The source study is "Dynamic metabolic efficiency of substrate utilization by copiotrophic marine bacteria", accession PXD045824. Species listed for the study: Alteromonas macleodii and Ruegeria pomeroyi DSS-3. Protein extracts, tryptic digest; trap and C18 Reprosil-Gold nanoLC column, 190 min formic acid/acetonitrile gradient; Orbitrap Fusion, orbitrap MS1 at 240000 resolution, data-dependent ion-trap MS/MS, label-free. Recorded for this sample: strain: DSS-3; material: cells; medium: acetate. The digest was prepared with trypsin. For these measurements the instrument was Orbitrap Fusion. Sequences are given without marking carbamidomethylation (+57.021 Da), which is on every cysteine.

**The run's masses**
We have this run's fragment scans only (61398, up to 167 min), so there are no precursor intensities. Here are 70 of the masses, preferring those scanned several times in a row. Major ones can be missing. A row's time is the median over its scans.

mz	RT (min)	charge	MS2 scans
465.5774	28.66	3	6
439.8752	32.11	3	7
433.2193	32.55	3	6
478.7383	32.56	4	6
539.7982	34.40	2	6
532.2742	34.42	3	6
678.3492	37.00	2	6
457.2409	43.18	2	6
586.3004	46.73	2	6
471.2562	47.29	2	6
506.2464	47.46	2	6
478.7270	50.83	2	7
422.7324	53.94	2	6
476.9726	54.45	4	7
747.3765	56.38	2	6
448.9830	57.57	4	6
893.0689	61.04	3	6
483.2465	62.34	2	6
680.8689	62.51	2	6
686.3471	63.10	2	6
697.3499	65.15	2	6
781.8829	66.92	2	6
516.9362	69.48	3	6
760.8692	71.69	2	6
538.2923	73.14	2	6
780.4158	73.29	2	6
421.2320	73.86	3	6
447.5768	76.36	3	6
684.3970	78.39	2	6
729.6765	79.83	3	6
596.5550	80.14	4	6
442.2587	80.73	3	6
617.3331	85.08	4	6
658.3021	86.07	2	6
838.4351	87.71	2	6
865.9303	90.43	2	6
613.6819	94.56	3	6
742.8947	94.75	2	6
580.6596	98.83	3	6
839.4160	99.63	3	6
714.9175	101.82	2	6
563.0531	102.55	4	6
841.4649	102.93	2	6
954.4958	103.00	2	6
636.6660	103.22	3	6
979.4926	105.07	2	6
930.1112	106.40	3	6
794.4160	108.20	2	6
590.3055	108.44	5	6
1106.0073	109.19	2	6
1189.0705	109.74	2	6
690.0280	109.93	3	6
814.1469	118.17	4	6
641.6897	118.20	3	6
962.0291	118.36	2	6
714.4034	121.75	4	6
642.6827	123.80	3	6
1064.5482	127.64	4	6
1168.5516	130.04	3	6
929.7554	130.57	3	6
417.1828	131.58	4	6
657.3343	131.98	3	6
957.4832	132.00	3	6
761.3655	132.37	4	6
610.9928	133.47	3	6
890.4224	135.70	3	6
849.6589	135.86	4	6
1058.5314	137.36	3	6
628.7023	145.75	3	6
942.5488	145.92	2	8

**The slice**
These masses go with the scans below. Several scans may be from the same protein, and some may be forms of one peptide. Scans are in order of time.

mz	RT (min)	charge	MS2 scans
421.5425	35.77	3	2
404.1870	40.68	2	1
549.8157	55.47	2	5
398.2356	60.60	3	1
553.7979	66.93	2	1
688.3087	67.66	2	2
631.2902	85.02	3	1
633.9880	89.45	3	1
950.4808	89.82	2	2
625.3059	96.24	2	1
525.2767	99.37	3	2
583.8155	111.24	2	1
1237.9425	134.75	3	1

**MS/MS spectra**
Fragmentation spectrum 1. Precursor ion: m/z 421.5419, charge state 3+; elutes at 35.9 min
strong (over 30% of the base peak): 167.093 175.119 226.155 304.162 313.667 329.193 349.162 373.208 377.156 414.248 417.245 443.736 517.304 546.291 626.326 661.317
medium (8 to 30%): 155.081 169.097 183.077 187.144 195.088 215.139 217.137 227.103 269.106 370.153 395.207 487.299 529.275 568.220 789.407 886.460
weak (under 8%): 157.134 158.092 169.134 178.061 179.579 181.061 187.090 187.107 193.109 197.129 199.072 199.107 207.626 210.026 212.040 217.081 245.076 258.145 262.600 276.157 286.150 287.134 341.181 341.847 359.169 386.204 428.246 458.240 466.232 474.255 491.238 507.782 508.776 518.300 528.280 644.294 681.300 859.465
Top candidate: [Gln->pyro-Glu]-QAGHPKDEIER
Estimated confidence: almost certain
Not ruled out: n/a
Fragment matches: a2+ 155.081, y1-NH3+ 158.092, y1+ 175.119, b2+ 183.077, y2-H2O+ 286.150, y2-NH3+ 287.134, y2+ 304.162, PKD internal 341.181, y8+++ 341.847, a4+ 349.162, b7++ 359.169, b4+ 377.156, y6-H2O++ 386.204, y6++ 395.207, y3+ 417.245, y7++ 443.736, y4-H2O+ 528.280, y4+ 546.291, y5-NH3+ 644.294, y5+ 661.317, y6+ 789.407, y7+ 886.460

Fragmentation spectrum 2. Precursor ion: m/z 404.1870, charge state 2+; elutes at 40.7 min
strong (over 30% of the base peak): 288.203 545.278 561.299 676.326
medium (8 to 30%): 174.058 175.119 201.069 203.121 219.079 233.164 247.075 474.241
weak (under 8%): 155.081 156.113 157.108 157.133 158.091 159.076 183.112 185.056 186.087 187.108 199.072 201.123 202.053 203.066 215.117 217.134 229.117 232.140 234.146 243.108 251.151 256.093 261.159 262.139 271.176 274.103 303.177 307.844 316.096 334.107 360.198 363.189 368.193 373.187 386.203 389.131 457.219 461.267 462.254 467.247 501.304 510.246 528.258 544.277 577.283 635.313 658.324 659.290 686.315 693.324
Top candidate: MDSADLR
Estimated confidence: more likely than not
Not ruled out: n/a
Fragment matches: y1-H2O+ 157.108, y1-NH3+ 158.091, SA internal 159.076, y1+ 175.119, DS-H2O internal 185.056, DL-CO internal 201.123, DS internal 203.066, a2+ 219.079, DL internal 229.117, b2+ 247.075, DSA-H2O internal 256.093, y2-NH3+ 271.176, DSA internal 274.103, y2+ 288.203, b3-H2O+ 316.096, b3+ 334.107, y3-NH3+ 386.203, DSAD internal 389.131, y5-NH3+ 544.277, y5+ 561.299, y6+ 676.326
Likely co-fragmented peptide: FLANGAGR, 2+, precursor 403.22. Ions: y2+ 232.140, b2+ 261.159, y3+ 303.177, y4+ 360.198, y5+ 474.241, y6+ 545.278

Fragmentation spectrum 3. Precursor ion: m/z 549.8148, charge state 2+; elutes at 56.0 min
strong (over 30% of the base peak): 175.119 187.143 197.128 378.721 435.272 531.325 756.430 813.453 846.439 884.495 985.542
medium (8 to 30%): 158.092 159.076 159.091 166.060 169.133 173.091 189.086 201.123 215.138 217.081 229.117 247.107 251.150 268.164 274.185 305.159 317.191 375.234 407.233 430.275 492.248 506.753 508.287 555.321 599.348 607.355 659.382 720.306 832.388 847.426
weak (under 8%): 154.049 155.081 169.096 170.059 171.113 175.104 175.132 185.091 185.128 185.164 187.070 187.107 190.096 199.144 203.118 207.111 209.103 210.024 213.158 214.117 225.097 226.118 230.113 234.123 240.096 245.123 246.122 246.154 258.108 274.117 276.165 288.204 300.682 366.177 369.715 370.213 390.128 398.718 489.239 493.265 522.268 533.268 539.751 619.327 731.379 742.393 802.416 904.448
Top candidate: ITAGPQTLAAR
Estimated confidence: almost certain
Not ruled out: n/a
Fragment matches: GP internal 155.081, y1-NH3+ 158.092, TA internal 173.091, y1+ 175.119, LA internal 185.128, a2+ 187.143, b2-H2O+ 197.128, b2+ 215.138, PQ internal 226.118, QT internal 230.113, y2+ 246.154, b3-H2O+ 268.164, y3+ 317.191, y7-H2O++ 369.715, y7-NH3++ 370.213, y7++ 378.721, y8-NH3++ 398.718, y8++ 407.233, y4+ 430.275, y10++ 493.265, y5+ 531.325, y6+ 659.382, y7+ 756.430, y8+ 813.453, y9+ 884.495, y10+ 985.542

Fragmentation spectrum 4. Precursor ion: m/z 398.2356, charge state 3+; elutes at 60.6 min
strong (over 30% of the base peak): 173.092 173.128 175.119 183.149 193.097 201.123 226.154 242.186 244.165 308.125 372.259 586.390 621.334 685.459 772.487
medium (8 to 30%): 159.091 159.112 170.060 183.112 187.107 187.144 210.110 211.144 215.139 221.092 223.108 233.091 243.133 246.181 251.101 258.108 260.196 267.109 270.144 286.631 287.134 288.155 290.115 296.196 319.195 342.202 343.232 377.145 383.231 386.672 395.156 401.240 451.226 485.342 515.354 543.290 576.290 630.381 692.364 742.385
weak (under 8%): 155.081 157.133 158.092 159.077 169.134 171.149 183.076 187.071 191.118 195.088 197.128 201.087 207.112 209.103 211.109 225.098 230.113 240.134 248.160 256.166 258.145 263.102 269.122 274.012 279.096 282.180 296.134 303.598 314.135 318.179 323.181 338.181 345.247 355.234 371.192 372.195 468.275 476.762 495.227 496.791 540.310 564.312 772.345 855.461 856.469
Top candidate: ISGYSVTLKPK
Estimated confidence: almost certain
Not ruled out: n/a
Fragment matches: a2+ 173.128, b2-H2O+ 183.112, b2+ 201.123, y2-H2O+ 226.154, b3-H2O+ 240.134, y2+ 244.165, b3+ 258.145, SVT-H2O internal 270.144, SVT internal 288.155, SGY-H2O internal 290.115, SGY internal 308.125, y6++ 343.232, y3-NH3+ 355.234, y3+ 372.259, SGYS internal 395.156, SVTL internal 401.240, y4+ 485.342, y9++ 496.791, y10++ 540.310, y5+ 586.390, y6+ 685.459, y7+ 772.487
Likely co-fragmented peptide: KGHHEAELKPLAQSHATK, 5+, precursor 397.22. Ions: y2+ 248.160, y3+ 319.195, b3+ 323.181, y5+ 543.290, y7+ 742.385, y8+ 855.461

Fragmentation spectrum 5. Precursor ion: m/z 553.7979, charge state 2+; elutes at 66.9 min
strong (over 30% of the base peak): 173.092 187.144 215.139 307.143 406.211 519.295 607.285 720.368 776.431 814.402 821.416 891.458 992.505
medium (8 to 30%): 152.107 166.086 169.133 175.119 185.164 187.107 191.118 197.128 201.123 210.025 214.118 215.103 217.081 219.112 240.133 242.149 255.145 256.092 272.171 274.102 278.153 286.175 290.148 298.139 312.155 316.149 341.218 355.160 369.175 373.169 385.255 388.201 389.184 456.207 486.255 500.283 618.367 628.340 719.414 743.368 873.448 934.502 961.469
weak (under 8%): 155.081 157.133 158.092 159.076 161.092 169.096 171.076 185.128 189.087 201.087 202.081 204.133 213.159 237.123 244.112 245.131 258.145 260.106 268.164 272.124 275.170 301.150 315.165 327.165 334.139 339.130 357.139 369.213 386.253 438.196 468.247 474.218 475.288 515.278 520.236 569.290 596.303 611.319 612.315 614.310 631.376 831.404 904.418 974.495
Top candidate: TALTLSNVCK
Estimated confidence: highly likely
Not ruled out: n/a
Fragment matches: b2-H2O+ 155.081, b2+ 173.092, b3-H2O+ 268.164, b3+ 286.175, SNV internal 301.150, y2+ 307.143, LSN internal 315.165, b4-H2O+ 369.213, y3-H2O+ 388.201, y3-NH3+ 389.184, y3+ 406.211, y5+ 607.285, y6+ 720.368, y7+ 821.416, y8+ 934.502
Likely co-fragmented peptide: AAFADQDLPR, 2+, precursor 552.28. Ions: y1+ 175.119, y2+ 272.171, b3+ 290.148, y3+ 385.255, y4+ 500.283, y5+ 628.340, y6+ 743.368, y7+ 814.402, y8+ 961.469

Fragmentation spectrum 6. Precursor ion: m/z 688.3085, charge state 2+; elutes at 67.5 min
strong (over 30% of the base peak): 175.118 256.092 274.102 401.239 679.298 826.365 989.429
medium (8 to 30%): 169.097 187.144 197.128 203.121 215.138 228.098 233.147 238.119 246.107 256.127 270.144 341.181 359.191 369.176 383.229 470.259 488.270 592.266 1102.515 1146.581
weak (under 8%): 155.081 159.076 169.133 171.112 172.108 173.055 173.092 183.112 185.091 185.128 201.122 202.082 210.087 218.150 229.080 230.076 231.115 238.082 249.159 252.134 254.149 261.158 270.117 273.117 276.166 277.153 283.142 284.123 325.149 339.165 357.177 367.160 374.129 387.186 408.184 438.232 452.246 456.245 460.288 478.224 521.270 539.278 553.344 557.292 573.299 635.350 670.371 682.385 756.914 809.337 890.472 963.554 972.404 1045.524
Top candidate: DGTIYFSNSTDR
Estimated confidence: highly likely
Not ruled out: DGTLYFSNSTDR [less likely]
Mass alone cannot separate the I and L versions.
Fragment matches under the best match: GT internal 159.076, b2+ 173.055, y1+ 175.118, TI-CO internal 187.144, TI-H2O internal 197.128, SN internal 202.082, TI internal 215.138, a3+ 246.107, IY-CO internal 249.159, b3-H2O+ 256.092, y2-NH3+ 273.117, b3+ 274.102, IY internal 277.153, a4+ 359.191, b4-H2O+ 369.176, b4+ 387.186, y4+ 478.224, y5+ 592.266, y6+ 679.298, y7-NH3+ 809.337, y7+ 826.365, y8-NH3+ 972.404, y8+ 989.429, y9+ 1102.515

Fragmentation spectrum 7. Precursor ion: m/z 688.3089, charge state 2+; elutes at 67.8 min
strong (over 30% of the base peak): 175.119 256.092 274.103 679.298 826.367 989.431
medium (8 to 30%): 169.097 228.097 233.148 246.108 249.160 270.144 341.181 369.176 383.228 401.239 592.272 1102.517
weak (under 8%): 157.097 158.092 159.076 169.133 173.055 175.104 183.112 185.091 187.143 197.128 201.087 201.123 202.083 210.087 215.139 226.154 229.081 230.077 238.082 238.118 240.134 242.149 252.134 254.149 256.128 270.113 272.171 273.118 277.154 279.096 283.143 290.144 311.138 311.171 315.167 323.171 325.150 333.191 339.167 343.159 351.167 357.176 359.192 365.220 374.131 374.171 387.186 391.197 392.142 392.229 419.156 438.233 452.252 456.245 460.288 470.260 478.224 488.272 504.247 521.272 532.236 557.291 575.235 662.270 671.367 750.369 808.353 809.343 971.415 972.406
Same precursor as scan 6 and at about the same time. The peaks in common include scan 6's b4+, y1+, y4+, y5+, y6+, y7+, y8+ and y9+.
Top candidate: DGTIYFSNSTDR
Estimated confidence: highly likely
Not ruled out: DGTLYFSNSTDR [less likely]
Mass alone cannot separate the I and L versions.
Fragment matches under the best match: y1-NH3+ 158.092, GT internal 159.076, b2+ 173.055, y1+ 175.119, TI-CO internal 187.143, TI-H2O internal 197.128, SN internal 202.083, TI internal 215.139, a3+ 246.108, IY-CO internal 249.160, b3-H2O+ 256.092, y2-NH3+ 273.118, b3+ 274.103, IY internal 277.154, YF-CO internal 283.143, y2+ 290.144, YF internal 311.138, a4+ 359.192, b4-H2O+ 369.176, b4+ 387.186, y3+ 391.197, y4+ 478.224, b5-H2O+ 532.236, y5-NH3+ 575.235, y5+ 592.272, y6-NH3+ 662.270, y6+ 679.298, y7-H2O+ 808.353, y7-NH3+ 809.343, y7+ 826.367, y8-H2O+ 971.415, y8-NH3+ 972.406, y8+ 989.431, y9+ 1102.517

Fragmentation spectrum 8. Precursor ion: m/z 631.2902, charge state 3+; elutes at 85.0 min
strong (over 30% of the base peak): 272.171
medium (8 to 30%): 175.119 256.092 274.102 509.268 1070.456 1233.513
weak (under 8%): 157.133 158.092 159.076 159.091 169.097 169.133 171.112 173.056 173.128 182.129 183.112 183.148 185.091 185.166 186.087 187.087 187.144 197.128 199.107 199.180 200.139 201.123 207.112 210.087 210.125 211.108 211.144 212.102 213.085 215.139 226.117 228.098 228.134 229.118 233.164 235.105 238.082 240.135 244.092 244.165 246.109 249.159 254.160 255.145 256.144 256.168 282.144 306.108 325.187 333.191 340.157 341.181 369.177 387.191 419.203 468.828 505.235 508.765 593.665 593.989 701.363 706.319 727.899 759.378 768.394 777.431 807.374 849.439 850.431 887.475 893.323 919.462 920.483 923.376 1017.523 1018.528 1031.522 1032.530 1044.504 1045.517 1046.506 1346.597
Top candidate: DGTIYFSNSTDRFDPR with an M+1 precursor
Estimated confidence: less likely
Not ruled out: DGTLYFSNSTDRFDPR with an M+1 precursor [less likely]
Mass alone cannot separate the I and L versions.
Fragment matches under the best match: y1-NH3+ 158.092, GT internal 159.076, b2+ 173.056, y1+ 175.119, DP-CO internal 185.091, TI-CO internal 187.144, TI-H2O internal 197.128, FS-CO internal 207.112, DP internal 213.085, TI internal 215.139, FS internal 235.105, a3+ 246.109, y2-H2O+ 254.160, y2-NH3+ 255.145, b3-H2O+ 256.092, y2+ 272.171, b3+ 274.102, b4-H2O+ 369.177, b4+ 387.191, DRF internal 419.203

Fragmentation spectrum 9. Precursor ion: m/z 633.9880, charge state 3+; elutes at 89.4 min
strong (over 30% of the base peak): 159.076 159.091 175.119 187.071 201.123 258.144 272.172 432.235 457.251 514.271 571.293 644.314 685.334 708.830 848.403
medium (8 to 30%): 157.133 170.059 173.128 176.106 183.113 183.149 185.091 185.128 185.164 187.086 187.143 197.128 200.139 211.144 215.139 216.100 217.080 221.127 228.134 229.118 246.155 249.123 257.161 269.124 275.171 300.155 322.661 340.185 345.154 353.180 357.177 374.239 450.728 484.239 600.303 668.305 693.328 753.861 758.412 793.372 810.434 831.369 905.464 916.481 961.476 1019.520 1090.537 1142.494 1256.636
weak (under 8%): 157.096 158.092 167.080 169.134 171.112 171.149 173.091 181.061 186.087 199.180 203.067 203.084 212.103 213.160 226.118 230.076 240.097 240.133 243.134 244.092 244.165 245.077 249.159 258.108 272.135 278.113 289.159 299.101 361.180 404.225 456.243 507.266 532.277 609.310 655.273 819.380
Top candidate: VEQVGSPLELYNNPANR
Estimated confidence: almost certain
Not ruled out: n/a
Fragment matches: y1-NH3+ 158.092, y1+ 175.119, a2+ 201.123, b2+ 229.118, y2-NH3+ 272.135, y2+ 289.159, PLE internal 340.185, b3+ 357.177, b4+ 456.243, y4+ 457.251, y5+ 571.293, b6+ 600.303, y6-NH3+ 668.305, y6+ 685.334, b8+ 810.434, y7-NH3+ 831.369, y7+ 848.403, y8+ 961.476, y9+ 1090.537

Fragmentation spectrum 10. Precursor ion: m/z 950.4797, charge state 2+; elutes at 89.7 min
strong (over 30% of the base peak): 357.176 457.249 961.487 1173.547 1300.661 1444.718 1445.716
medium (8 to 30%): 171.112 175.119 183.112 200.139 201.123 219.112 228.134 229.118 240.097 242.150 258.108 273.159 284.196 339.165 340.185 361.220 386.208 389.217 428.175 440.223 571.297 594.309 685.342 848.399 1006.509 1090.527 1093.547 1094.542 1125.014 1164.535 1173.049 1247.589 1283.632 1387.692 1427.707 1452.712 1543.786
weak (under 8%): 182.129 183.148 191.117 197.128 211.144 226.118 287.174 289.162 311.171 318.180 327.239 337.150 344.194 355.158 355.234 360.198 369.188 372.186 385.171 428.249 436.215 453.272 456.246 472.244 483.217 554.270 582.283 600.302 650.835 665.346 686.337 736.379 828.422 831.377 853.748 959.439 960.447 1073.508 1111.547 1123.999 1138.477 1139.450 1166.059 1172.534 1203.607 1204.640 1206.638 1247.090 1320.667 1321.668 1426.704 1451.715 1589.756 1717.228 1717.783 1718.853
The same neutral mass as scan 9, at another charge and at about the same time. Shared peaks include scan 9's y1+, y2+, y4+, y5+, y6+, y7+, y8+ and y9+.
Top candidate: VEQVGSPLELYNNPANR
Estimated confidence: almost certain
Not ruled out: n/a
Fragment matches: y1+ 175.119, PL-CO internal 183.148, QV-CO internal 200.139, a2+ 201.123, PL internal 211.144, QV internal 228.134, b2+ 229.118, EQ-H2O internal 240.097, EQ internal 258.108, y2+ 289.162, b3-H2O+ 339.165, PLE internal 340.185, b3+ 357.176, y3+ 360.198, QVGS internal 372.186, a4+ 428.249, y4-NH3+ 440.223, PLEL internal 453.272, b4+ 456.246, y4+ 457.249, y5-NH3+ 554.270, y5+ 571.297, b6-H2O+ 582.283, b6+ 600.302, y11++ 650.835, y6+ 685.342, y7-NH3+ 831.377, y7+ 848.399, y8+ 961.487, y9-NH3+ 1073.508, y9+ 1090.527, y10+ 1203.607, y11-NH3+ 1283.632, y11+ 1300.661, y12+ 1387.692, y13+ 1444.718, y13+ isotope 1445.716, y14+ 1543.786
Likely co-fragmented peptide: IGIAFPSQDAEGAHMNLSGGGVAAHAPNR, 3+, precursor 949.13. Ions: b2+ 171.112, b3+ 284.196, b4+ 355.234, y5+ 594.309, y6+ 665.346, y7+ 736.379, y11+ 1006.509, y12+ 1093.547, y13+ 1206.638, y14+ 1320.667, y15+ 1451.715

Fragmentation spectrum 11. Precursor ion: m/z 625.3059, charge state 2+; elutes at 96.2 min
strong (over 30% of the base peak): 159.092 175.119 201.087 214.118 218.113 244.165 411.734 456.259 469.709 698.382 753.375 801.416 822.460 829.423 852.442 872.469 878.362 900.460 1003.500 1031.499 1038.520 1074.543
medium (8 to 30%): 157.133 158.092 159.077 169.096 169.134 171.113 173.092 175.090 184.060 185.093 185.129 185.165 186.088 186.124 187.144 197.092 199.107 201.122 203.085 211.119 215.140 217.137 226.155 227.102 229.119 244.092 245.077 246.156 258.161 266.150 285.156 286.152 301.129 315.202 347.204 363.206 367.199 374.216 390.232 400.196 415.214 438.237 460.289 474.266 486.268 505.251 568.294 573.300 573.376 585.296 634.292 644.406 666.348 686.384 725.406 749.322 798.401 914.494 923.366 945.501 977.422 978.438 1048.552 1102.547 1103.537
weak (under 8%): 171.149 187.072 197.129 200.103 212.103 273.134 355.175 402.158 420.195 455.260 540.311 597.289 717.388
Top candidate: ARIDELMAMAQ with an M+1 precursor
Estimated confidence: highly likely
Not ruled out: n/a
Fragment matches: y2-H2O+ 200.103, y2-NH3+ 201.087, b2-NH3+ 211.119, y2+ 218.113, b7++ 415.214, y4+ 420.195, b4+ 456.259, b5+ 585.296, b6+ 698.382, b7+ 829.423, a8+ 872.469, b8+ 900.460, a9+ 1003.500, b9+ 1031.499
Likely co-fragmented peptide: QGVVAVNGTMLDLSGNAPK, 3+, precursor 624.33. Ions: b2+ 186.088, y2+ 244.165, b3+ 285.156, y3+ 315.202, b5+ 455.260, y5+ 486.268, y6+ 573.300, y7+ 686.384, y9+ 914.494

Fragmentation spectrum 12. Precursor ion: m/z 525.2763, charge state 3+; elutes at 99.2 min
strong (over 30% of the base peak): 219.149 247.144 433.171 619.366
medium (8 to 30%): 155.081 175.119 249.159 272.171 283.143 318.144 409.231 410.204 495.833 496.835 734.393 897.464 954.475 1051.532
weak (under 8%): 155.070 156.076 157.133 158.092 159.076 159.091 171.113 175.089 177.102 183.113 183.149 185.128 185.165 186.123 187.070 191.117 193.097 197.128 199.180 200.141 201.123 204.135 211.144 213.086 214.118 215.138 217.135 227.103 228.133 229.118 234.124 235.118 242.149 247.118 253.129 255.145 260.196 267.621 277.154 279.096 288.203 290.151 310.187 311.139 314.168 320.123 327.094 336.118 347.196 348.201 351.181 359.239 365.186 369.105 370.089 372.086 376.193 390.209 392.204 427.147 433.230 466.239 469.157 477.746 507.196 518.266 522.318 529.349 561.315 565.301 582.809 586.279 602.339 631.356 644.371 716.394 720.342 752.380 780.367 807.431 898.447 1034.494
Top candidate: VFYIPGYDPIHPR
Estimated confidence: almost certain
Not ruled out: n/a
Fragment matches: PG internal 155.081, y1-NH3+ 158.092, y1+ 175.119, IP-CO internal 183.149, IP internal 211.144, DP internal 213.086, a2+ 219.149, HP internal 235.118, b2+ 247.144, YI-CO internal 249.159, y2-NH3+ 255.145, y2+ 272.171, YI internal 277.154, YD internal 279.096, FY-CO internal 283.143, y5++ 310.187, FY internal 311.139, PGY internal 318.144, GYD internal 336.118, PIH internal 348.201, y3+ 409.231, b3+ 410.204, PGYD internal 433.171, y8++ 477.746, y4+ 522.318, y10++ 582.809, y5+ 619.366, y6+ 734.393, y7+ 897.464, y8+ 954.475, b9-H2O+ 1034.494, y9+ 1051.532

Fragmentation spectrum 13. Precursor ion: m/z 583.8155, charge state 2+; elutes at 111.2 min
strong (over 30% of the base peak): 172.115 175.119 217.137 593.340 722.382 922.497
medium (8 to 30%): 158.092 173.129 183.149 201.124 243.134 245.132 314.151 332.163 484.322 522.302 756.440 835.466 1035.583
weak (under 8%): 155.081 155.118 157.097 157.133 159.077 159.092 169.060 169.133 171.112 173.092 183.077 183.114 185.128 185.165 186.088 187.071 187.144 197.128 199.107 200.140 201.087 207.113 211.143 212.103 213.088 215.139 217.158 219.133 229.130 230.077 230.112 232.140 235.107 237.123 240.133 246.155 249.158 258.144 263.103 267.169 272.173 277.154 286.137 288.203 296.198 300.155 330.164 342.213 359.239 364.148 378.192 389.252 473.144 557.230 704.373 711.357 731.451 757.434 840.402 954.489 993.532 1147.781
Top candidate: MLSLEAYLAR
Estimated confidence: almost certain
Not ruled out: n/a
Fragment matches: LA-CO internal 157.133, y1-NH3+ 158.092, EA-CO internal 173.092, LS-CO internal 173.129, y1+ 175.119, EA-H2O internal 183.077, LS-H2O internal 183.114, LA internal 185.128, EA internal 201.087, LS internal 201.124, AY-CO internal 207.113, LE-CO internal 215.139, a2+ 217.137, y2-NH3+ 229.130, AY internal 235.107, LE internal 243.134, b2+ 245.132, y2+ 246.155, YL-CO internal 249.158, YL internal 277.154, b3-H2O+ 314.151, SLE internal 330.164, b3+ 332.163, y3-NH3+ 342.213, y3+ 359.239, EAY internal 364.148, y4+ 522.302, y5+ 593.340, y6-H2O+ 704.373, y6+ 722.382, y7+ 835.466, y8+ 922.497, y9+ 1035.583

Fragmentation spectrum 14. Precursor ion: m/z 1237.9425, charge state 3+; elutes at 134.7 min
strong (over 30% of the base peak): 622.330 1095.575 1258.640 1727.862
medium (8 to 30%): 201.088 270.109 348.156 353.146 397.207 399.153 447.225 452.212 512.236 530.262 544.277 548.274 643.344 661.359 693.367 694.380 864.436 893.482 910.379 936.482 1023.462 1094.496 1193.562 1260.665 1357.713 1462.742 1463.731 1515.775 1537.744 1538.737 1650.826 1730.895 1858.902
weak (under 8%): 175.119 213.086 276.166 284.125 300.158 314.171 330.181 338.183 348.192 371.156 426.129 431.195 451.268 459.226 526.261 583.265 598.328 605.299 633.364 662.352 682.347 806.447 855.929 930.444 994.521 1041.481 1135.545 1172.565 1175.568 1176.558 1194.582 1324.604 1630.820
Top candidate: AEFVTLPDGEIGPEDLAVMPDGTVYTTSLAGNLYR
Estimated confidence: almost certain
Not ruled out: n/a
Fragment matches: y1+ 175.119, b2+ 201.088, PD internal 213.086, PDG internal 270.109, GPE internal 284.125, GEI internal 300.158, FVT-H2O internal 330.181, y2+ 338.183, b3+ 348.156, FVT internal 348.192, PDGT internal 371.156, EIGP internal 397.207, PDGE internal 399.153, b4+ 447.225, y3+ 451.268, PDGEI internal 512.236, b5-H2O+ 530.262, b5+ 548.274, y5-NH3+ 605.299, y5+ 622.330, a6+ 633.364, b6-H2O+ 643.344, b6+ 661.359, y6+ 693.367, y7+ 806.447, y16-NH3++ 855.929, y16++ 864.436, y8+ 893.482, b9+ 930.444, y9+ 994.521, b10-H2O+ 1041.481, y10+ 1095.575, b11+ 1172.565, y11+ 1258.640, y12+ 1357.713, y14+ 1515.775, y15+ 1630.820, y16+ 1727.862, y17+ 1858.902

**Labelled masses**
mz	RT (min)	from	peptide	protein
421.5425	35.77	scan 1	[Gln->pyro-Glu]-QAGHPKDEIER	Sugar ABC transporter, ATP-binding protein (Q5LSD3)
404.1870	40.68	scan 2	MDSADLR (uncertain)	Strictosidine synthase family protein (Q5LP26), if the peptide is right
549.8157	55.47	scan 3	ITAGPQTLAAR	Uncharacterized protein (Q5LS72)
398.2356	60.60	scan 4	ISGYSVTLKPK	Uncharacterized protein (Q5LS72)
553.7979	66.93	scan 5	TALTLSNVCK	Sugar ABC transporter, ATP-binding protein (Q5LSD3)
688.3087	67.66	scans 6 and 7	DGTIYFSNSTDR	Strictosidine synthase family protein (Q5LP26)
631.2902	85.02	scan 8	DGTIYFSNSTDRFDPR with an M+1 precursor (only a guess)	Strictosidine synthase family protein (Q5LP26), if the peptide is right
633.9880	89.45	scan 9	VEQVGSPLELYNNPANR	Sugar ABC transporter, ATP-binding protein (Q5LSD3)
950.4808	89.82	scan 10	VEQVGSPLELYNNPANR	Sugar ABC transporter, ATP-binding protein (Q5LSD3)
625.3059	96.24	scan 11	ARIDELMAMAQ with an M+1 precursor	Lysozyme inhibitor LprI-like N-terminal domain-containing protein (Q5LN65)
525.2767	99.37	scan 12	VFYIPGYDPIHPR	Uncharacterized protein (Q5LS72)
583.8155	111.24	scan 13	MLSLEAYLAR	Sugar ABC transporter, ATP-binding protein (Q5LSD3)
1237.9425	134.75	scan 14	AEFVTLPDGEIGPEDLAVMPDGTVYTTSLAGNLYR	Strictosidine synthase family protein (Q5LP26)

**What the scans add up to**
- Scans 1, 5, 9, 10 and 13: 4 peptides of Sugar ABC transporter, ATP-binding protein (SPO1835, Q5LSD3). These scans cover residues 2-11, 102-112, 120-129 and 212-228 of its 333 residues.
- Scans 3, 4 and 12: 3 peptides of Uncharacterized protein (SPO1897, Q5LS72). These scans cover residues 15-27, 43-53 and 376-386 of its 410 residues.
- Scans 6, 7 and 14: 2 peptides of Strictosidine synthase family protein (SPO3026, Q5LP26). These scans cover residues 83-117 and 185-196 of its 391 residues. Scans 2 and 8 may belong here too.